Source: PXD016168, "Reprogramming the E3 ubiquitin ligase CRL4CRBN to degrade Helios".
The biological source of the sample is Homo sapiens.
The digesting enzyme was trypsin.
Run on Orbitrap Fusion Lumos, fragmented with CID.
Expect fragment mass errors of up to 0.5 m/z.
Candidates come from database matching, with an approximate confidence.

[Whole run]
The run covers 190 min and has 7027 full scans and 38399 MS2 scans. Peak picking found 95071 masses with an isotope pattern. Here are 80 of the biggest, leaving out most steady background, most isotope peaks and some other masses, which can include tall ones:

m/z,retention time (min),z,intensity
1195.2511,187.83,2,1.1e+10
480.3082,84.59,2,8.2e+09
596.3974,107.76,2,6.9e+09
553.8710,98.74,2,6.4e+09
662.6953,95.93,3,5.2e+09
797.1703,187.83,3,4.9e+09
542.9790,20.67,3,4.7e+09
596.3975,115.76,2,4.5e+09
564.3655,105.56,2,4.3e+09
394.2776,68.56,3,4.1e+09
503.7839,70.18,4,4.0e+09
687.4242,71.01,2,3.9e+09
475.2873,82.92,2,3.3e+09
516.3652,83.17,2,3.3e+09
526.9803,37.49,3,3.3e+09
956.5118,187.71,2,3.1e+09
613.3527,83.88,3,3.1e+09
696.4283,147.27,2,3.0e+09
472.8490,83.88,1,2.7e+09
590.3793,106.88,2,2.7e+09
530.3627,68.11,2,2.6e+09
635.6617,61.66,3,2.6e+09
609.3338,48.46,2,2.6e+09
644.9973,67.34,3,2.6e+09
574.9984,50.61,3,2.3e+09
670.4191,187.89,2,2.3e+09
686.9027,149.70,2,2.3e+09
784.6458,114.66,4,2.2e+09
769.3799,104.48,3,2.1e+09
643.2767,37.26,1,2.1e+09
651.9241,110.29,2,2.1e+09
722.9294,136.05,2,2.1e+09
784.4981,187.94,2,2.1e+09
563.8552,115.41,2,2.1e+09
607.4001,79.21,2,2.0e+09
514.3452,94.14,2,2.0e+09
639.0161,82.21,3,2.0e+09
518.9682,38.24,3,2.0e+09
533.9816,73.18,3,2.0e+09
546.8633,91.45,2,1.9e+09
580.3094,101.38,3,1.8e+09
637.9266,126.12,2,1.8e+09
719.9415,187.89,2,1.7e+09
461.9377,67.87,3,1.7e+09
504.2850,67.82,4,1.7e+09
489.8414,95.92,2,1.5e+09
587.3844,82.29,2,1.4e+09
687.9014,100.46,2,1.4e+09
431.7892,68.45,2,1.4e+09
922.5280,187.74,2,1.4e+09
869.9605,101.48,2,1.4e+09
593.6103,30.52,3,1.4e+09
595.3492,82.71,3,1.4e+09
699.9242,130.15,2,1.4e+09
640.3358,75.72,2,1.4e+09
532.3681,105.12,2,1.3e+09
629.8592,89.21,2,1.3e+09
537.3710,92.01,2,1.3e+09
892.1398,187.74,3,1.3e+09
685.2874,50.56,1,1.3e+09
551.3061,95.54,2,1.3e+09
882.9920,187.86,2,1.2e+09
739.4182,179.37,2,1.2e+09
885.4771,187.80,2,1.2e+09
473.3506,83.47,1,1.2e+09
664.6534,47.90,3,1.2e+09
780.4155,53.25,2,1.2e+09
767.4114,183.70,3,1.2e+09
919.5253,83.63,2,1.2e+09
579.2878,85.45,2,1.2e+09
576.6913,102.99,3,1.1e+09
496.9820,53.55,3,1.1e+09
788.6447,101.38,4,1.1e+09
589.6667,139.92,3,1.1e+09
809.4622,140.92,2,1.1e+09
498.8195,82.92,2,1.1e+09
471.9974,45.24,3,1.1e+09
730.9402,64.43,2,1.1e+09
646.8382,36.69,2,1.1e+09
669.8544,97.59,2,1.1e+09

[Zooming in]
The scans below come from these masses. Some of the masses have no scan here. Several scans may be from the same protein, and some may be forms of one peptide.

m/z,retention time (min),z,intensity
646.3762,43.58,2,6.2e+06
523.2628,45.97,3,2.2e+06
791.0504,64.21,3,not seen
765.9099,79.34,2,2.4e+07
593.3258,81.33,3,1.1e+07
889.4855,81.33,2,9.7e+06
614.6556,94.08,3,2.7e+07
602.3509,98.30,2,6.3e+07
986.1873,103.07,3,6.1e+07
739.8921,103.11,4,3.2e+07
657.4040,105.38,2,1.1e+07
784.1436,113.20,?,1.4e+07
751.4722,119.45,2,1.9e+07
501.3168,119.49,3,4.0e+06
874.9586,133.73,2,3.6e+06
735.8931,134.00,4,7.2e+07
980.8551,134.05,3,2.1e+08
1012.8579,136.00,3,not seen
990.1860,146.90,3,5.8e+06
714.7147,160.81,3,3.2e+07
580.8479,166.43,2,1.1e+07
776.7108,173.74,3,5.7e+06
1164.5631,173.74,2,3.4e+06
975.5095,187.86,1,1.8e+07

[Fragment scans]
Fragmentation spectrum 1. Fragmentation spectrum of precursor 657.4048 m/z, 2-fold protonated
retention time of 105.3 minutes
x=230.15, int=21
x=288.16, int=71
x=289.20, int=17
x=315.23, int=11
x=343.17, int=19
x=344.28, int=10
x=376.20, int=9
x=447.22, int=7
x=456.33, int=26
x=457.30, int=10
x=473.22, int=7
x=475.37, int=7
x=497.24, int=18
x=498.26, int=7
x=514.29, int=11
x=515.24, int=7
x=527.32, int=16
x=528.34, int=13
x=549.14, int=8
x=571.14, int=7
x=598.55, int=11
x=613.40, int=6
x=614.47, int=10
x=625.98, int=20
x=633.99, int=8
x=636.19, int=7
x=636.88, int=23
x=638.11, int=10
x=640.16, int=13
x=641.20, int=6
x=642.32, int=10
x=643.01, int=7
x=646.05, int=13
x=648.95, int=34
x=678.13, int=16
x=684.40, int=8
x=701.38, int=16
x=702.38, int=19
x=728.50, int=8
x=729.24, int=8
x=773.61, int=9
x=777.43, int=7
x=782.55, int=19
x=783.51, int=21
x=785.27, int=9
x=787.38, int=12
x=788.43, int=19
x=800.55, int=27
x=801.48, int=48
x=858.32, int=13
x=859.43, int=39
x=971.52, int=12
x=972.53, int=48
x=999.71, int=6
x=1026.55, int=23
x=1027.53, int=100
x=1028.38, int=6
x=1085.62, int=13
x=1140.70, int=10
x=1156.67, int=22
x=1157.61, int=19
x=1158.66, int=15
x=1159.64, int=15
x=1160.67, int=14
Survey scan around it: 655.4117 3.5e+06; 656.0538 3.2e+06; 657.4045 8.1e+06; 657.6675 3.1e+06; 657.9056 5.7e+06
Identified fragments: 288.16 = y2 +LR, 514.29 = y4 +PE, 613.40 = y5 +V, 787.38 = y7 +SS, 858.32 = y8 +A, 971.52 = y9 +L, 343.17 = b1 +(tmt)-L, 456.33 = b2 +L, 527.32 = b3 +A, 614.47 = b4 +S, 701.38 = b5 +S, 800.55 = b6 +V, 1026.55 = b8 +PE, 497.24 = y4-NH3, 782.55 = b6-H2O, 315.23 = a1, 457.30 = b2 13C, 498.26 = y4-NH3 13C
Peptide candidates:
  (tmt)-LLASSVPELR (0.99)
From: Probable ATP-dependent RNA helicase DDX60-like (DDX60L, Q5H9U9)

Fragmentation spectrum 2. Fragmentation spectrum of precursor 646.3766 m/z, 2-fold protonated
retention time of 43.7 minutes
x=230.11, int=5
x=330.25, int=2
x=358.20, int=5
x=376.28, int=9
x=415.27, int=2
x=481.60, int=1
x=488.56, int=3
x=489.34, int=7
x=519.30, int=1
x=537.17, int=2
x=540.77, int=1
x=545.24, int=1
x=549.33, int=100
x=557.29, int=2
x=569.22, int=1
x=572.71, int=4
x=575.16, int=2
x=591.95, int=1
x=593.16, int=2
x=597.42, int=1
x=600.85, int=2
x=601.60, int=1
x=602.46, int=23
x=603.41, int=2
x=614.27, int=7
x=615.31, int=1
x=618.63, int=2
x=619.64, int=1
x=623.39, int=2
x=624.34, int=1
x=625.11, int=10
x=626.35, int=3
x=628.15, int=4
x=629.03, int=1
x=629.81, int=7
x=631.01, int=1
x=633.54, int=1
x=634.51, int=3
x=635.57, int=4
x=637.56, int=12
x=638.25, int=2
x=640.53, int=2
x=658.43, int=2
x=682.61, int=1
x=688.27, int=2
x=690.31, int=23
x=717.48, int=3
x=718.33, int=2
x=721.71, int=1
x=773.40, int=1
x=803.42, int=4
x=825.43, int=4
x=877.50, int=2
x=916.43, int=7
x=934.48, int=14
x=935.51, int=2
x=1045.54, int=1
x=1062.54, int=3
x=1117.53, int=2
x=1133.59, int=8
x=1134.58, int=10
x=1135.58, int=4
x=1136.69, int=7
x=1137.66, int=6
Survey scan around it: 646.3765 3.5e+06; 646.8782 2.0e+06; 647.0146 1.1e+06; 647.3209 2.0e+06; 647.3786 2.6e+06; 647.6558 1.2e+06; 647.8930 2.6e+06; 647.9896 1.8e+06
Identified fragments: 376.28 = y1 +K(tmt), 489.34 = y2 +L, 602.46 = y3 +I, 717.48 = y4 +D, 934.48 = y6 +GC(cam), 358.20 = b1 +(tmt)-Q, 690.31 = b4 +GC(cam)D, 803.42 = b5 +I, 916.43 = b6 +L, 330.25 = a1, 637.56 = parent-H2O++, 603.41 = y3 13C, 718.33 = y4 13C, 935.51 = y6 13C
Peptide candidates:
  (tmt)-QGC(cam)DILK(tmt) (0.99)
From: Rapamycin-insensitive companion of mTOR (RICTOR, Q6R327)

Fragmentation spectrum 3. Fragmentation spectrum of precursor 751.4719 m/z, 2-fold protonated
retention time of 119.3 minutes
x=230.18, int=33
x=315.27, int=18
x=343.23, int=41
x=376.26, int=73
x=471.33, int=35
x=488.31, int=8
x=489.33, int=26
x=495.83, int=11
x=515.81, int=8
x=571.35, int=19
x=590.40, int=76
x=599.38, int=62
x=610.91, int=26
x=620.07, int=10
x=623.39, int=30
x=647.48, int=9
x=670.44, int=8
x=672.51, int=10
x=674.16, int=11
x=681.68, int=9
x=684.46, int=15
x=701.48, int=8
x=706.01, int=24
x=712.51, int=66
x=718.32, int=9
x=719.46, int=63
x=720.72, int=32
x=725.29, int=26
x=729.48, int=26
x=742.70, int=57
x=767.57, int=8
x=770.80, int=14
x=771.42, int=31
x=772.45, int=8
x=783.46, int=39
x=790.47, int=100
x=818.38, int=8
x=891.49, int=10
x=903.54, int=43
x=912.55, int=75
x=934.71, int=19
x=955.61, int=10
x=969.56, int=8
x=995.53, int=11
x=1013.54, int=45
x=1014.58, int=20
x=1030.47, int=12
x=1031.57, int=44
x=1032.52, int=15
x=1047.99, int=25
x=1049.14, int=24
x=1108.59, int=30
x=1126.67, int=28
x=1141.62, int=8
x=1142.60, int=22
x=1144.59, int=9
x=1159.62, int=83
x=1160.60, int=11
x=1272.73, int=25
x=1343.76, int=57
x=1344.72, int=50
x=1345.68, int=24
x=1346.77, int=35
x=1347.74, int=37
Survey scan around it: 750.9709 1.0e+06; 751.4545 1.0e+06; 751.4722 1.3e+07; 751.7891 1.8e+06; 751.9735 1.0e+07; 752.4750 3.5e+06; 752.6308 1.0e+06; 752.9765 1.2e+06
Identified fragments: 376.26 = y1 +K(tmt), 489.33 = y2 +I, 590.40 = y3 +T, 719.46 = y4 +E, 790.47 = y5 +A, 903.54 = y6 +L, 1031.57 = y7 +Q, 1159.62 = y8 +Q, 343.23 = b1 +(tmt)-I, 471.33 = b2 +Q, 599.38 = b3 +Q, 712.51 = b4 +L, 783.46 = b5 +A, 912.55 = b6 +E, 1013.54 = b7 +T, 1126.67 = b8 +I, 701.48 = y4-H2O, 1141.62 = y8-H2O, 1142.60 = y8-NH3, 995.53 = b7-H2O, 1108.59 = b8-H2O, 315.27 = a1, 571.35 = a3, 684.46 = a4, 742.70 = parent-H2O++, 1032.52 = y7 13C, 1160.60 = y8 13C
Peptide candidates:
  (tmt)-IQQLAETIK(tmt) (0.99)
From: TNF receptor-associated factor 5 (TRAF5, O00463)

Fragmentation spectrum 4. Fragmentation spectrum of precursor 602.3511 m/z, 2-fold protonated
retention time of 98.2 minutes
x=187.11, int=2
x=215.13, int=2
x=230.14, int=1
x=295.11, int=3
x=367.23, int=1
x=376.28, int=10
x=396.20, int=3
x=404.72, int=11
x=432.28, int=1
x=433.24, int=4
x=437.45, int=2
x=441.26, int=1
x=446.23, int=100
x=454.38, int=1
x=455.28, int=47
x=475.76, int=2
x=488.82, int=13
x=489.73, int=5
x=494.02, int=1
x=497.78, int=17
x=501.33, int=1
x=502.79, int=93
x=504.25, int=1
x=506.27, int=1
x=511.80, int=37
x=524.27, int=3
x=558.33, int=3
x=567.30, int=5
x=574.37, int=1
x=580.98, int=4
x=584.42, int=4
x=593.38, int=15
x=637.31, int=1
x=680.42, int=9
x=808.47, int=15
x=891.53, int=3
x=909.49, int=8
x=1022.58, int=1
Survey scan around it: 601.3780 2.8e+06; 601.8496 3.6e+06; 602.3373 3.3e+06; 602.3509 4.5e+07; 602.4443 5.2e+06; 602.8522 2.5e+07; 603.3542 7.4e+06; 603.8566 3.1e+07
Identified fragments: 295.11 = y2 +LY, 396.20 = y3 +T, 524.27 = y4 +Q, 367.23 = b1 +(tmt)-H, 567.30 = b3 +SL, 680.42 = b4 +L, 808.47 = b5 +Q, 404.72 = b5++, 909.49 = b6 +T, 455.28 = b6++, 1022.58 = b7 +L, 511.80 = b7++, 506.27 = y4-H2O, 891.53 = b6-H2O, 446.23 = b6-H2O++, 502.79 = b7-H2O++, 593.38 = parent-H2O++
Peptide candidates:
  (tmt)-HSLLQTLY (0.99)
From: Ran GTPase-activating protein 1 (RANGAP1, P46060)

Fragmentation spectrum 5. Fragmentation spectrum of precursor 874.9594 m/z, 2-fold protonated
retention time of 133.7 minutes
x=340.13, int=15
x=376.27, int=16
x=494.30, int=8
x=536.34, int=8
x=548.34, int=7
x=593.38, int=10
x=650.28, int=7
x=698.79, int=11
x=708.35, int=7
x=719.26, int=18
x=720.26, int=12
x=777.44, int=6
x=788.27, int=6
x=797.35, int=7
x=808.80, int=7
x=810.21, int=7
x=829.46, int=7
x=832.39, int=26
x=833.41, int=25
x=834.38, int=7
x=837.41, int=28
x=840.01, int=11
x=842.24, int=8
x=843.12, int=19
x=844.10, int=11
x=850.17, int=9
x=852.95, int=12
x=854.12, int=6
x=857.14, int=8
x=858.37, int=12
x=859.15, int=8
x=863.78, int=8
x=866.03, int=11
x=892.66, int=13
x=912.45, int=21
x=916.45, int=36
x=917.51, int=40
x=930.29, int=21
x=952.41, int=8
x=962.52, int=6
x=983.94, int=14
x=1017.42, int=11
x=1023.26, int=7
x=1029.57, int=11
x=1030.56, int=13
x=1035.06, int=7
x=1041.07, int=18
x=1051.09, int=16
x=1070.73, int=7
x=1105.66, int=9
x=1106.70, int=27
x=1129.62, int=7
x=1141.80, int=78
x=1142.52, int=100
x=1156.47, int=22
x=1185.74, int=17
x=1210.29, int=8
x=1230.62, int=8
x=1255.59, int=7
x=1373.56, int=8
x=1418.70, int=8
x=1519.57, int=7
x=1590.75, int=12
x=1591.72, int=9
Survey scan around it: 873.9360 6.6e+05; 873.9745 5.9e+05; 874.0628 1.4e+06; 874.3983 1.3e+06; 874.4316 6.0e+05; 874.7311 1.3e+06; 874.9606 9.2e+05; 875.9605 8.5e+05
Identified fragments: 376.27 = y1 +K(tmt), 536.34 = y2 +C(cam), 837.41 = y5 +MGI, 952.41 = y6 +D, 1156.47 = y8 +GF, 1255.59 = y9 +V, 1418.70 = y10 +Y, 494.30 = b2 +(tmt)-TY, 593.38 = b3 +V, 650.28 = b4 +G, 797.35 = b5 +F, 912.45 = b6 +D, 1373.56 = b10, 866.03 = parent-H2O++
Peptide candidates:
  (tmt)-TYVGFDMGIC(cam)K(tmt) (0.90)
From: 5'-3' DNA helicase ZGRF1 (ZGRF1, Q86YA3)

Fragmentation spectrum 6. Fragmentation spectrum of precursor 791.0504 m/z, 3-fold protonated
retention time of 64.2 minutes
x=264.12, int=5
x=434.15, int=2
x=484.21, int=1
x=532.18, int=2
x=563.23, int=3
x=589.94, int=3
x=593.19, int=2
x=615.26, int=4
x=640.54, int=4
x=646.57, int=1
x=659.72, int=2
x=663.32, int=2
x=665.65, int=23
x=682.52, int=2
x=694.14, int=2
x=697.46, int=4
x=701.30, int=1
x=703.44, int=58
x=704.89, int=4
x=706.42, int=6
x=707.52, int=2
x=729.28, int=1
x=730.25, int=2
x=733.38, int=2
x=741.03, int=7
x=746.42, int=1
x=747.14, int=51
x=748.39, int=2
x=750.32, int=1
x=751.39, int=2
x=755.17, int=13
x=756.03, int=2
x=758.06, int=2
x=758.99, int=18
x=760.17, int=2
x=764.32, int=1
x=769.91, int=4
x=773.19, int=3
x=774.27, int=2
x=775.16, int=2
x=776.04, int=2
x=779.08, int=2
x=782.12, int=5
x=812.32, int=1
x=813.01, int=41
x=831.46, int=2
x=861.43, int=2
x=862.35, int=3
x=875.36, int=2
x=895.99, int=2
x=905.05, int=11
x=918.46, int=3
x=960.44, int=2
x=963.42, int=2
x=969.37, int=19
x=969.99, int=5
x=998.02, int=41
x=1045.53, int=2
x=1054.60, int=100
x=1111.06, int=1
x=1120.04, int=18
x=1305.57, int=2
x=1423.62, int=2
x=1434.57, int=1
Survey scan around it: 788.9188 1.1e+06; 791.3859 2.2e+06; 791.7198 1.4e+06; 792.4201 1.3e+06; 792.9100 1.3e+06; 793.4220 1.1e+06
Identified fragments: 264.12 = y2 +MN, 563.23 = y5 +EGL, 747.14 = y7 +PS, 862.35 = y8 +D, 963.42 = y9 +T, 589.94 = b6++, 640.54 = b7++ +T, 704.89 = b8++ +E, 755.17 = b9++ +T, 813.01 = b10++ +D, 905.05 = b12++ +PS, 969.37 = b13++ +E, 998.02 = b14++ +G, 1054.60 = b15++ +L, 1120.04 = b16++ +M, 960.44 = b13-H2O++
Peptide candidates:
  (tmt)-EK(tmt)PSYDTETDPSEGLMN (0.99)
From: Calcyclin-binding protein (CACYBP, Q9HB71)

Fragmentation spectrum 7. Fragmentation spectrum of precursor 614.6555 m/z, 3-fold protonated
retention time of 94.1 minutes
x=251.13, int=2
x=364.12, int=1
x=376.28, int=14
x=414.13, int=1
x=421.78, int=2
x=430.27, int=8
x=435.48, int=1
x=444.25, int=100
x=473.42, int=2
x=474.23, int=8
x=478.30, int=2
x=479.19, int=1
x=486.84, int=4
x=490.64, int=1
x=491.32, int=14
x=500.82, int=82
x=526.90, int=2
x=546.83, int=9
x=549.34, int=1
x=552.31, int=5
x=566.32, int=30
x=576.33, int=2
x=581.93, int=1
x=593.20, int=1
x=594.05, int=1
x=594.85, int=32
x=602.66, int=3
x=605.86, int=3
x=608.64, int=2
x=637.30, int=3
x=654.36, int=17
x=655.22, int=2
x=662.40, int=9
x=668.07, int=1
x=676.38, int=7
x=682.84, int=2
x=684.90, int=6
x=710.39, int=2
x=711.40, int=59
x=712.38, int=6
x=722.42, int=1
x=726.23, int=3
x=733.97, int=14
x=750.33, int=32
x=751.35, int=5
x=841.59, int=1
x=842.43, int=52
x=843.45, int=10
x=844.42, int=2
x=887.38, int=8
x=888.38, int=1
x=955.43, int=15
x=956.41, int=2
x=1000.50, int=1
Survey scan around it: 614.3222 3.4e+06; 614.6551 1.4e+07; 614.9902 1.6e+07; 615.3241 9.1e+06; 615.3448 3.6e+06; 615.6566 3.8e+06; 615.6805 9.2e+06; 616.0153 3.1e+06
Identified fragments: 376.28 = y1 +K(tmt), 491.32 = y2 +D, 654.36 = y3 +Y, 711.40 = y4 +G, 842.43 = y5 +M, 955.43 = y6 +L, 478.30 = y6++, 546.83 = y7++ +H, 684.90 = y9++ +YI, 637.30 = b3 +(tmt)-EDY, 750.33 = b4 +I, 887.38 = b5 +H, 444.25 = b5++, 1000.50 = b6 +L, 500.82 = b6++, 566.32 = b7++ +M, 594.85 = b8++ +G, 733.97 = b10++ +YD, 608.64 = parent-H2O+++, 655.22 = y3 13C, 712.38 = y4 13C, 751.35 = b4 13C, 843.45 = y5 13C, 888.38 = b5 13C, 956.41 = y6 13C
Peptide candidates:
  (tmt)-EDYIHLMGYDK(tmt) (0.99)
From: Transmembrane protein 70, mitochondrial (TMEM70, Q9BUB7)

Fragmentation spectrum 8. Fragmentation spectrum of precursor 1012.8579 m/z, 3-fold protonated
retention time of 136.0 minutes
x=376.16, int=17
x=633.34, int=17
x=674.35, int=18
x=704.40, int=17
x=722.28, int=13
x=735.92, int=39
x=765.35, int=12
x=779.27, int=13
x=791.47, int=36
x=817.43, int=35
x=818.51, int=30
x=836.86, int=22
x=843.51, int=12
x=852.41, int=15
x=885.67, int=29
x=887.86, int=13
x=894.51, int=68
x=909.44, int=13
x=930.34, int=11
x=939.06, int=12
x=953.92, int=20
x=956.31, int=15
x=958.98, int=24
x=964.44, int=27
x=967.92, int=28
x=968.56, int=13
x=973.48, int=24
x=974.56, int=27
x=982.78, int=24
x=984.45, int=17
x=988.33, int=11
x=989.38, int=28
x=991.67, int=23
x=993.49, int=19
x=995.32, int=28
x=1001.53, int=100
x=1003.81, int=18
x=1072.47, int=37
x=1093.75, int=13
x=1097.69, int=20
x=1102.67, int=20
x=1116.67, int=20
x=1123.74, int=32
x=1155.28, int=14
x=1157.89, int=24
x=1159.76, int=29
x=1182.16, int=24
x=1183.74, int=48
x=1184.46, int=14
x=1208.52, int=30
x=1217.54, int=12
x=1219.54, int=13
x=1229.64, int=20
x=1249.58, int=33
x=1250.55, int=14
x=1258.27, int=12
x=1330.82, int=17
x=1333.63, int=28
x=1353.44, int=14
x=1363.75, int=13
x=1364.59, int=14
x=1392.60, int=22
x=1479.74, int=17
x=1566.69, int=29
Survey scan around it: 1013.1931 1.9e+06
Identified fragments: 376.16 = y1 +K(tmt), 704.40 = y4 +TVQ, 791.47 = y5 +S, 1001.53 = y7 +PI, 1102.67 = y8 +T, 1249.58 = y9 +F, 1364.59 = y10 +D, 1479.74 = y11 +D, 1566.69 = y12 +S, 852.41 = y13++ +H, 909.44 = y14++ +N, 982.78 = y15++ +F, 1182.16 = y19++, 674.35 = b4, 1072.47 = b8, 1219.54 = b9 +F, 1333.63 = b10 +N, 735.92 = b11++ +H, 779.27 = b12++ +S, 836.86 = b13++ +D, 894.51 = b14++ +D, 967.92 = b15++ +F, 1123.74 = b18++ +TPI, 1217.54 = b20++ +ST, 843.51 = y13-H2O++, 958.98 = b15-H2O++, 1208.52 = b20-H2O++, 1258.27 = b21-H2O++, 1250.55 = y9 13C
Peptide candidates:
  (tmt)-TLTEPSVDFNHSDDFTPISTVQK(tmt) (0.99)
From: Rapamycin-insensitive companion of mTOR (RICTOR, Q6R327)

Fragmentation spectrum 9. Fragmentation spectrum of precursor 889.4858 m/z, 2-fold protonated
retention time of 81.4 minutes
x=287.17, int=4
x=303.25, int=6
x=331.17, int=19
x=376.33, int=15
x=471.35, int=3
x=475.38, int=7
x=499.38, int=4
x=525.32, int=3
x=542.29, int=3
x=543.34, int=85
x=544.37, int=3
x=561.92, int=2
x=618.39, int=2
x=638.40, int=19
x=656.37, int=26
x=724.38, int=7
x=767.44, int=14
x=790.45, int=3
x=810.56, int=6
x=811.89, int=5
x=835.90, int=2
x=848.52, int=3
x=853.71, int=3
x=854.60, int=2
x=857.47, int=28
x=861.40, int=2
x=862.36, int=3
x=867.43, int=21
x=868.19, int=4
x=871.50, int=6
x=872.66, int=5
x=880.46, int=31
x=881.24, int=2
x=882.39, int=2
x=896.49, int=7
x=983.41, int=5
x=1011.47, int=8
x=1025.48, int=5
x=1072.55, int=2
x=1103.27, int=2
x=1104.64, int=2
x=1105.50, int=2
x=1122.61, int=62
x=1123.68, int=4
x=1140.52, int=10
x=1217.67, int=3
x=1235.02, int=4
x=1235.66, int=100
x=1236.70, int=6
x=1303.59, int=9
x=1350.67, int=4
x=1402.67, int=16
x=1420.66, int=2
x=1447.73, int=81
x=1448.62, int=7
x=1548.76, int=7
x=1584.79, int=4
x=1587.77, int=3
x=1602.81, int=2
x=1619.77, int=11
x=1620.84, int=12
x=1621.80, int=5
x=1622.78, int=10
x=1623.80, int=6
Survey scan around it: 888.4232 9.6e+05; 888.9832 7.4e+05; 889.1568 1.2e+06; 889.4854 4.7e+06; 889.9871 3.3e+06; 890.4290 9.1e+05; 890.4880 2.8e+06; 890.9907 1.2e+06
Identified fragments: 376.33 = y1 +K(tmt), 475.38 = y2 +V, 767.44 = y4 +EY, 896.49 = y5 +E, 1025.48 = y6 +E, 1122.61 = y7 +P, 561.92 = y7++, 1235.66 = y8 +L, 618.39 = y8++, 1350.67 = y9 +D, 1447.73 = y10 +P, 724.38 = y10++, 331.17 = b1 +(tmt)-T, 543.34 = b3 +PD, 656.37 = b4 +L, 882.39 = b6 +PE, 1011.47 = b7 +E, 1140.52 = b8 +E, 1303.59 = b9 +Y, 1402.67 = b10 +V, 1104.64 = y7-H2O, 1217.67 = y8-H2O, 525.32 = b3-H2O, 303.25 = a1, 638.40 = y3 or b4-H2O, 880.46 = parent-H2O++, 544.37 = b3 13C, 1123.68 = y7 13C, 1236.70 = y8 13C, 1448.62 = y10 13C
Peptide candidates:
  (tmt)-TPDLPEEEYVK(tmt) (0.99)
From: Telomeric repeat-binding factor 2-interacting protein 1 (TERF2IP, Q9NYB0)

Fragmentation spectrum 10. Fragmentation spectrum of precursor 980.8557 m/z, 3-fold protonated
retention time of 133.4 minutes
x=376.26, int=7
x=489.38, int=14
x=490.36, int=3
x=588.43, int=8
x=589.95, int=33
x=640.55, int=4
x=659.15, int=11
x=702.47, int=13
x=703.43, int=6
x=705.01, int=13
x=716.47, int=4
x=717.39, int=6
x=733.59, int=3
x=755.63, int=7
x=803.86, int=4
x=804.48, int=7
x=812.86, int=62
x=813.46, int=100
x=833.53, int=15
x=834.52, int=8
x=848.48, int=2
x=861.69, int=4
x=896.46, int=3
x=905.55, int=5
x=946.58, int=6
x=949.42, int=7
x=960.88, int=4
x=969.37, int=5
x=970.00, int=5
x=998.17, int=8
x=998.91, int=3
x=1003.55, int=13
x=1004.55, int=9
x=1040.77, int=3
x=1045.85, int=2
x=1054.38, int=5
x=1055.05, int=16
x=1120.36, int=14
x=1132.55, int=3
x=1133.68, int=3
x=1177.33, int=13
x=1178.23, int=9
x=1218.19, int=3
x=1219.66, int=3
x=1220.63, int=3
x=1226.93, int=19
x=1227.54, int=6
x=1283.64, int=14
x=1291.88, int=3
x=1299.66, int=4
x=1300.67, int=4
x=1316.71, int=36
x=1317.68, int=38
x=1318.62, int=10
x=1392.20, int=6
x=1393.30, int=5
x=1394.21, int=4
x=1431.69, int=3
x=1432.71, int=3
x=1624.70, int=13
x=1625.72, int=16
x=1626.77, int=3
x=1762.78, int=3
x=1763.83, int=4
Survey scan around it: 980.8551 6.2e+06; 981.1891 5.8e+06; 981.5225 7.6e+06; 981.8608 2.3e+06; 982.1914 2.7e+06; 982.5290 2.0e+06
Compared with scan 6, this peptide measures about 569.42 Da heavier. Shared peaks include that scan's b6++, b7++, b8++, b10++, b13++, b14++ and b16++. Moved by the same mass: scan 6's y2 to 833.53 (y5 here), y5 to 1132.55 (y8 here), y7 to 1316.71 (y10 here), y8 to 1431.69 (y11 here).
Identified fragments: 376.26 = y1 +K(tmt), 489.38 = y2 +L, 588.43 = y3 +V, 702.47 = y4 +N, 833.53 = y5 +M, 946.58 = y6 +L, 1003.55 = y7 +G, 1132.55 = y8 +E, 1219.66 = y9 +S, 1316.71 = y10 +P, 659.15 = y10++, 1431.69 = y11 +D, 1762.78 = y14 +TET, 1291.88 = y19++, 716.47 = b2 +(tmt)-EK(tmt), 813.46 = b3 +P, 589.95 = b6++ +SYD, 640.55 = b7++ +T, 705.01 = b8++ +E, 1624.70 = b10 +TD, 812.86 = b10++, 969.37 = b13++ +PSE, 998.17 = b14++ +G, 1120.36 = b16++ +LM, 1177.33 = b17++ +N, 1226.93 = b18++ +V, 1283.64 = b19++ +L, 1299.66 = y10-NH3, 803.86 = b10-H2O++, 490.36 = y2 13C, 703.43 = y4 13C, 834.52 = y5 13C, 1004.55 = y7 13C, 1220.63 = y9 13C, 1300.67 = y10-NH3 13C, 1763.83 = y14 13C
Peptide candidates:
  (tmt)-EK(tmt)PSYDTETDPSEGLMNVLK(tmt) (0.99)
From: Calcyclin-binding protein (CACYBP, Q9HB71)

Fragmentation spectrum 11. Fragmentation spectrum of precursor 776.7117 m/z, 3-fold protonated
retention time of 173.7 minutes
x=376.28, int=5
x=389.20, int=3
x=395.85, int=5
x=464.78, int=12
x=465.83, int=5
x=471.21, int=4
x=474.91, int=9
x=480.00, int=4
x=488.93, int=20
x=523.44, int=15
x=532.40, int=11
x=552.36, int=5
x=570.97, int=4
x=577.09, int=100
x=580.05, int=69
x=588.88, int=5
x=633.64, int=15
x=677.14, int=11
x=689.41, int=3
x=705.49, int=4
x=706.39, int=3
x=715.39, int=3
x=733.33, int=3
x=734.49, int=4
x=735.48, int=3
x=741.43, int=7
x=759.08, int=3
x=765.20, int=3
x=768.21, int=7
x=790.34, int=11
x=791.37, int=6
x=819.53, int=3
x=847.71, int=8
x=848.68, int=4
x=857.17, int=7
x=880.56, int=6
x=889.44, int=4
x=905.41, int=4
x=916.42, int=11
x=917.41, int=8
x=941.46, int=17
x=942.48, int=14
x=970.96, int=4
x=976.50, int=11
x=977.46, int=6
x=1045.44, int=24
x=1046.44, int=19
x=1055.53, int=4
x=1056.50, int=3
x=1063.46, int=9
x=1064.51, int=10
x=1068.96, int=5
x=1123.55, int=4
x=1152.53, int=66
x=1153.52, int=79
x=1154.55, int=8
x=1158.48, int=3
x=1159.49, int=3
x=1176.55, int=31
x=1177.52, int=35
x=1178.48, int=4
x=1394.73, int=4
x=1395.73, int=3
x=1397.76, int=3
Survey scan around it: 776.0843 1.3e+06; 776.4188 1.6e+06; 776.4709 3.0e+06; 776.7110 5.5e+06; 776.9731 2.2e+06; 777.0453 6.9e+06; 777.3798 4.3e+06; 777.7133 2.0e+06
Identified fragments: 389.20 = y3 +TLR, 552.36 = y4 +Y, 715.39 = y5 +Y, 941.46 = y7 +PE, 471.21 = y7++, 1055.53 = y8 +N, 1152.53 = y9 +P, 577.09 = y9++, 633.64 = y10++ +L, 677.14 = y11++ +S, 733.33 = b4, 790.34 = b5 +G, 976.50 = b6 +W, 488.93 = b6++, 1063.46 = b7 +S, 532.40 = b7++, 1176.55 = b8 +L, 588.88 = b8++, 1045.44 = b7-H2O, 1158.48 = b8-H2O, 580.05 = b8-H2O++, 791.37 = b5 13C, 977.46 = b6 13C, 1046.44 = b7-H2O 13C, 1056.50 = y8 13C
Peptide candidates:
  (tmt)-EVC(cam)DGWSLPNPEYYTLR (0.99)
From: Engulfment and cell motility protein 2 (ELMO2, Q96JJ3)

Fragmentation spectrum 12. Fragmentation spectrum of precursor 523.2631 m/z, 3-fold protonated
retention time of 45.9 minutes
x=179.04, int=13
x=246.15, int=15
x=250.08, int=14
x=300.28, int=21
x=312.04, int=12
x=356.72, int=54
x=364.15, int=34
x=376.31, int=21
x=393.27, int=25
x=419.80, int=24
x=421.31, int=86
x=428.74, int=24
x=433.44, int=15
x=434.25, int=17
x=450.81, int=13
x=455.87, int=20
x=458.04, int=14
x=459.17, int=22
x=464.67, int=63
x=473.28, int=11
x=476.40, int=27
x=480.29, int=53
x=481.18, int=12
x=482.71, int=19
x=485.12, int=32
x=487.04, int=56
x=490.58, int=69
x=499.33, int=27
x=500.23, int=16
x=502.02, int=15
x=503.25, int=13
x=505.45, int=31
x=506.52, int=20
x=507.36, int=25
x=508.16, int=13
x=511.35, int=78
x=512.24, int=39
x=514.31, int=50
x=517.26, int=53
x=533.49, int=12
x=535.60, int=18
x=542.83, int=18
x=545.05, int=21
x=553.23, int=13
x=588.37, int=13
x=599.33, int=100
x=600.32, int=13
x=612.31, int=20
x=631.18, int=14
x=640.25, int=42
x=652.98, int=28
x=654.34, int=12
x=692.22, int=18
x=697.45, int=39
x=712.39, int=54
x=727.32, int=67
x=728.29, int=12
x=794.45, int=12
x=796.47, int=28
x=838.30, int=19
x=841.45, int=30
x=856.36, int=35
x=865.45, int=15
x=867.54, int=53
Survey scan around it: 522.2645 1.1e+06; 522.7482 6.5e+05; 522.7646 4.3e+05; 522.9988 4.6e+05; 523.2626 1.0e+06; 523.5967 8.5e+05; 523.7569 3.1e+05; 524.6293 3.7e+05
Identified fragments: 246.15 = y2 +AR, 393.27 = y3 +F, 480.29 = y4 +S, 640.25 = y5 +C(cam), 727.32 = y6 +S, 364.15 = y6++, 856.36 = y7 +E, 428.74 = y7++, 485.12 = y8++ +L, 599.33 = b4, 712.39 = b5 +L, 841.45 = b6 +E, 421.31 = b6++, 464.67 = b7++ +S, 545.05 = b8++ +C(cam), 588.37 = b9++ +S, 697.45 = b11++ +FA, 455.87 = b7-H2O++, 652.98 = b10-H2O++, 517.26 = parent-H2O+++, 481.18 = y4 13C, 600.32 = b4 13C, 728.29 = y6 13C
Peptide candidates:
  (tmt)-PNSALESC(cam)SFAR (0.99)
From: Ran GTPase-activating protein 1 (RANGAP1, P46060)

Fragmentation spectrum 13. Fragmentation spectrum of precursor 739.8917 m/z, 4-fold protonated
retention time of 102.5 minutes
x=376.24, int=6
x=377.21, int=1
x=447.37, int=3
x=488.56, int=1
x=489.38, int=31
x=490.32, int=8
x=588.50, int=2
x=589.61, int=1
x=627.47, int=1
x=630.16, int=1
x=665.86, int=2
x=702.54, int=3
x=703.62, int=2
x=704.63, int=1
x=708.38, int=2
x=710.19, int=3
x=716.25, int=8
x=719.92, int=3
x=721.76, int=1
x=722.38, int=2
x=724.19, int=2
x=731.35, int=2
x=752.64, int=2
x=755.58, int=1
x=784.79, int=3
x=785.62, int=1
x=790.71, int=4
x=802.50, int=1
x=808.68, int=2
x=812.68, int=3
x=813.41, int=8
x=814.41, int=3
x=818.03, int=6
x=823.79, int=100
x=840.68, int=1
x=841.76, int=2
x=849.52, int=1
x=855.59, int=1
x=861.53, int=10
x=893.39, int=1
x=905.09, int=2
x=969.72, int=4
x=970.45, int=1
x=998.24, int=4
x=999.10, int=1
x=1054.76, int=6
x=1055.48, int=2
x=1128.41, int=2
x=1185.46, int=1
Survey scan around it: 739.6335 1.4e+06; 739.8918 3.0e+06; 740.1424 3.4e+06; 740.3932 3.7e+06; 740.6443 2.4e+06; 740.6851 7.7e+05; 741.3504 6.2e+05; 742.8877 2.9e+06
Relative to scan 10, the neutral mass is about 15.99 Da heavier. The peaks in common include scan 10's b2, b3, b13++, b14++, y1, y2 and y4.
Identified fragments: 376.24 = y1 +K(tmt), 489.38 = y2 +L, 702.54 = y4 +NV, 716.25 = b2 +(tmt)-EK(tmt), 813.41 = b3 +P, 861.53 = b11++, 905.09 = b12++ +S, 969.72 = b13++ +E, 998.24 = b14++ +G, 1054.76 = b15++ +L, 377.21 = y1 13C, 490.32 = y2 13C, 814.41 = b3 13C
Peptide candidates:
  (tmt)-EK(tmt)PSYDTETDPSEGLM(ox)NVLK(tmt) (0.99)
From: Calcyclin-binding protein (CACYBP, Q9HB71)

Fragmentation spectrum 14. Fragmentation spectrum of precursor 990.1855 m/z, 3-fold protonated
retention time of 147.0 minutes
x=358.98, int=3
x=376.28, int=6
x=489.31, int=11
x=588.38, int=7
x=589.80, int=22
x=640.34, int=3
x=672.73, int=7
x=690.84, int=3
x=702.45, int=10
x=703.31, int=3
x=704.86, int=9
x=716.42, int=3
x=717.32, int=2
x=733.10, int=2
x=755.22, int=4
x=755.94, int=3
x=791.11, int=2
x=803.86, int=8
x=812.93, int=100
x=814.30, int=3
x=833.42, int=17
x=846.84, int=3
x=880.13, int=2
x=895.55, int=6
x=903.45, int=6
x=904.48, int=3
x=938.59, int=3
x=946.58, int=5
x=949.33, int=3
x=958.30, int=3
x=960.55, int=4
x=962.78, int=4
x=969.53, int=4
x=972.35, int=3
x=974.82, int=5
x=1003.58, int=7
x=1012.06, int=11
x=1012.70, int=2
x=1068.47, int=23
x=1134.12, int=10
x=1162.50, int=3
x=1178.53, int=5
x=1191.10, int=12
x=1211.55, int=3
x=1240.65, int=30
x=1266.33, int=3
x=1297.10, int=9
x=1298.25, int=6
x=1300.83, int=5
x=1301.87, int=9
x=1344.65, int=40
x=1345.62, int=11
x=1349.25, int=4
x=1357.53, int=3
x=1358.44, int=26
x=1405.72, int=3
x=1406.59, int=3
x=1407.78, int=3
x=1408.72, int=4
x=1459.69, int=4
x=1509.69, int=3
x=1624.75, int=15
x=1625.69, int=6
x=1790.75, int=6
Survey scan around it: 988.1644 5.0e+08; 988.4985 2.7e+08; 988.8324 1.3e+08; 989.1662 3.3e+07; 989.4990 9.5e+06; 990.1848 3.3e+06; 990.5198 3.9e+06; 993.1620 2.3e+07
Identified fragments: no ion series assigned
Peptide candidates: unknown

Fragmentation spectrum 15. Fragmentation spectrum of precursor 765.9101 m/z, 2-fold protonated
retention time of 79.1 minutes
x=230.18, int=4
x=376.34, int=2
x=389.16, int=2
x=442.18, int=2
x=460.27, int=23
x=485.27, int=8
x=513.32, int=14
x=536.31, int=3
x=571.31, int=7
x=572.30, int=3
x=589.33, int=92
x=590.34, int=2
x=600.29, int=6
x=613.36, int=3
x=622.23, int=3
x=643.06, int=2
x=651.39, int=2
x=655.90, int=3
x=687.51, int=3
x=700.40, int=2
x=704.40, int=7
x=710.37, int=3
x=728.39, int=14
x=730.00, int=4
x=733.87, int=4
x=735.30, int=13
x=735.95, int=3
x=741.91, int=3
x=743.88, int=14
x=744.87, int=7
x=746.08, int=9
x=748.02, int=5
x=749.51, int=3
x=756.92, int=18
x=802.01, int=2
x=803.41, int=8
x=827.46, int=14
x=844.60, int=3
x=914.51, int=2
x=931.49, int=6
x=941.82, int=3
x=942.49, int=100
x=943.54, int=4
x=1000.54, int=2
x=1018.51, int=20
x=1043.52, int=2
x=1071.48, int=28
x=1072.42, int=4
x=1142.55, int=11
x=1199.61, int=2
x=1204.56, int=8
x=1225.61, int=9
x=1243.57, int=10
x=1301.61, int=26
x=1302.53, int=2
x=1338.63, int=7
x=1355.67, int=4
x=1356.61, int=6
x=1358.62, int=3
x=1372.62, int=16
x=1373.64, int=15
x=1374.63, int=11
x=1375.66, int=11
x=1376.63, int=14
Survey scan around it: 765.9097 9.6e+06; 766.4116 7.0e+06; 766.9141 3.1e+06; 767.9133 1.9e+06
Identified fragments: 389.16 = y3 +TIR, 460.27 = y4 +A, 589.33 = y5 +E, 704.40 = y6 +D, 803.41 = y7 +V, 931.49 = y8 +Q, 1018.51 = y9 +S, 1204.56 = y10 +W, 513.32 = b2 +(tmt)-PW, 600.29 = b3 +S, 728.39 = b4 +Q, 827.46 = b5 +V, 942.49 = b6 +D, 1071.48 = b7 +E, 1142.55 = b8 +A, 1243.57 = b9 +T, 1356.61 = b10 +I, 571.31 = y5-H2O, 1000.54 = y9-H2O, 710.37 = b4-H2O, 1225.61 = b9-H2O, 1338.63 = b10-H2O, 485.27 = a2, 700.40 = a4, 756.92 = parent-H2O++, 590.34 = y5 13C, 943.54 = b6 13C, 1072.42 = b7 13C
Peptide candidates:
  (tmt)-PWSQVDEATIR (0.99)
From: 3'-5' RNA helicase YTHDC2 (YTHDC2, Q9H6S0)

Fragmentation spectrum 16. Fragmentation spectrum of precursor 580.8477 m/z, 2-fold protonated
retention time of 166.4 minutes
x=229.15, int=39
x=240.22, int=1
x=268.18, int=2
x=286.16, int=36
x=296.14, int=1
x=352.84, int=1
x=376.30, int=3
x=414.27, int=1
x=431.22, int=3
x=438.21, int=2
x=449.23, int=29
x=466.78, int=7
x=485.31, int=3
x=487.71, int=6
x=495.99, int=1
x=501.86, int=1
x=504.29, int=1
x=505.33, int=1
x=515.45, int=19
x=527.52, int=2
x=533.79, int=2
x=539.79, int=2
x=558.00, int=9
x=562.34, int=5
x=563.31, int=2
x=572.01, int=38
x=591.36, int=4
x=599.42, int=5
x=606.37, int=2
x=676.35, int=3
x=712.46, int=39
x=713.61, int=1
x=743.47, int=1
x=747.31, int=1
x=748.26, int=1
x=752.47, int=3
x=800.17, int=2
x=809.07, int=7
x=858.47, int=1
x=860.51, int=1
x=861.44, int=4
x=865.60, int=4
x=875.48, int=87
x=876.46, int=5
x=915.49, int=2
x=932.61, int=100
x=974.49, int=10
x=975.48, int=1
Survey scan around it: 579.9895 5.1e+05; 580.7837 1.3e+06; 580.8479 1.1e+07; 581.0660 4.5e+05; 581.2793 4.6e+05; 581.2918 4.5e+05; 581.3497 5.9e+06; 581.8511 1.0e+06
Identified fragments: 229.15 = y2 +PL, 286.16 = y3 +G, 449.23 = y4 +Y, 562.34 = y5 +L, 676.35 = y6 +N, 485.31 = b3 +(tmt)-AIA, 599.42 = b4 +N, 712.46 = b5 +L, 875.48 = b6 +Y, 932.61 = b7 +G, 431.22 = y4-H2O, 572.01 = parent-H2O++, 563.31 = y5 13C, 713.61 = b5 13C, 876.46 = b6 13C
Peptide candidates:
  (tmt)-AIANLYGPL (0.99)
From: Ran GTPase-activating protein 1 (RANGAP1, P46060)

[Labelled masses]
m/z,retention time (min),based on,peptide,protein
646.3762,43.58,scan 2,(tmt)-QGC(cam)DILK(tmt),RICTOR
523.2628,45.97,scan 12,(tmt)-PNSALESC(cam)SFAR,RANGAP1
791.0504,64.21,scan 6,(tmt)-EK(tmt)PSYDTETDPSEGLMN,CACYBP
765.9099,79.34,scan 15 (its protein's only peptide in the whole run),(tmt)-PWSQVDEATIR,YTHDC2 (rests on one peptide)
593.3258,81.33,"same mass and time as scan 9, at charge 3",(tmt)-TPDLPEEEYVK(tmt),TERF2IP
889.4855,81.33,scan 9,(tmt)-TPDLPEEEYVK(tmt),TERF2IP
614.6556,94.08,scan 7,(tmt)-EDYIHLMGYDK(tmt),TMEM70
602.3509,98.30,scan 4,(tmt)-HSLLQTLY,RANGAP1
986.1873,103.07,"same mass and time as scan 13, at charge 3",(tmt)-EK(tmt)PSYDTETDPSEGLM(ox)NVLK(tmt),CACYBP
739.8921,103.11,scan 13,(tmt)-EK(tmt)PSYDTETDPSEGLM(ox)NVLK(tmt),CACYBP
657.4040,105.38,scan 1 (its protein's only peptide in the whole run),(tmt)-LLASSVPELR,DDX60L (rests on one peptide)
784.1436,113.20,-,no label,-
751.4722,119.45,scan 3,(tmt)-IQQLAETIK(tmt),TRAF5
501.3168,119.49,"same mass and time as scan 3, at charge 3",(tmt)-IQQLAETIK(tmt),TRAF5
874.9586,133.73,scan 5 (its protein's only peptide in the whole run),(tmt)-TYVGFDMGIC(cam)K(tmt),ZGRF1 (rests on one peptide)
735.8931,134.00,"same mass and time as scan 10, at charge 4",(tmt)-EK(tmt)PSYDTETDPSEGLMNVLK(tmt),CACYBP
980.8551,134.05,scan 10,(tmt)-EK(tmt)PSYDTETDPSEGLMNVLK(tmt),CACYBP
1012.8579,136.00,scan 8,(tmt)-TLTEPSVDFNHSDDFTPISTVQK(tmt),RICTOR
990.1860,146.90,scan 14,no label,-
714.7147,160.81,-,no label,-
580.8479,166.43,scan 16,(tmt)-AIANLYGPL,RANGAP1
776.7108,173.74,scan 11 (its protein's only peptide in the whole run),(tmt)-EVC(cam)DGWSLPNPEYYTLR,ELMO2 (rests on one peptide)
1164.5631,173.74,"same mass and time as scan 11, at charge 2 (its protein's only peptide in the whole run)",(tmt)-EVC(cam)DGWSLPNPEYYTLR,ELMO2 (rests on one peptide)
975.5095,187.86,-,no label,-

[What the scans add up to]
- Scans 2 and 8: 2 peptides of Rapamycin-insensitive companion of mTOR (RICTOR, Q6R327). These scans cover residues 980-986 and 1133-1155 of its 1708 residues.
- Scans 4, 12 and 16: 3 peptides of Ran GTPase-activating protein 1 (RANGAP1, P46060). These scans cover residues 531-539 and 566-585 of its 587 residues.
- Scans 6, 10 and 13: 2 peptides of Calcyclin-binding protein (CACYBP, Q9HB71). These scans cover residues 177-196 of its 228 residues.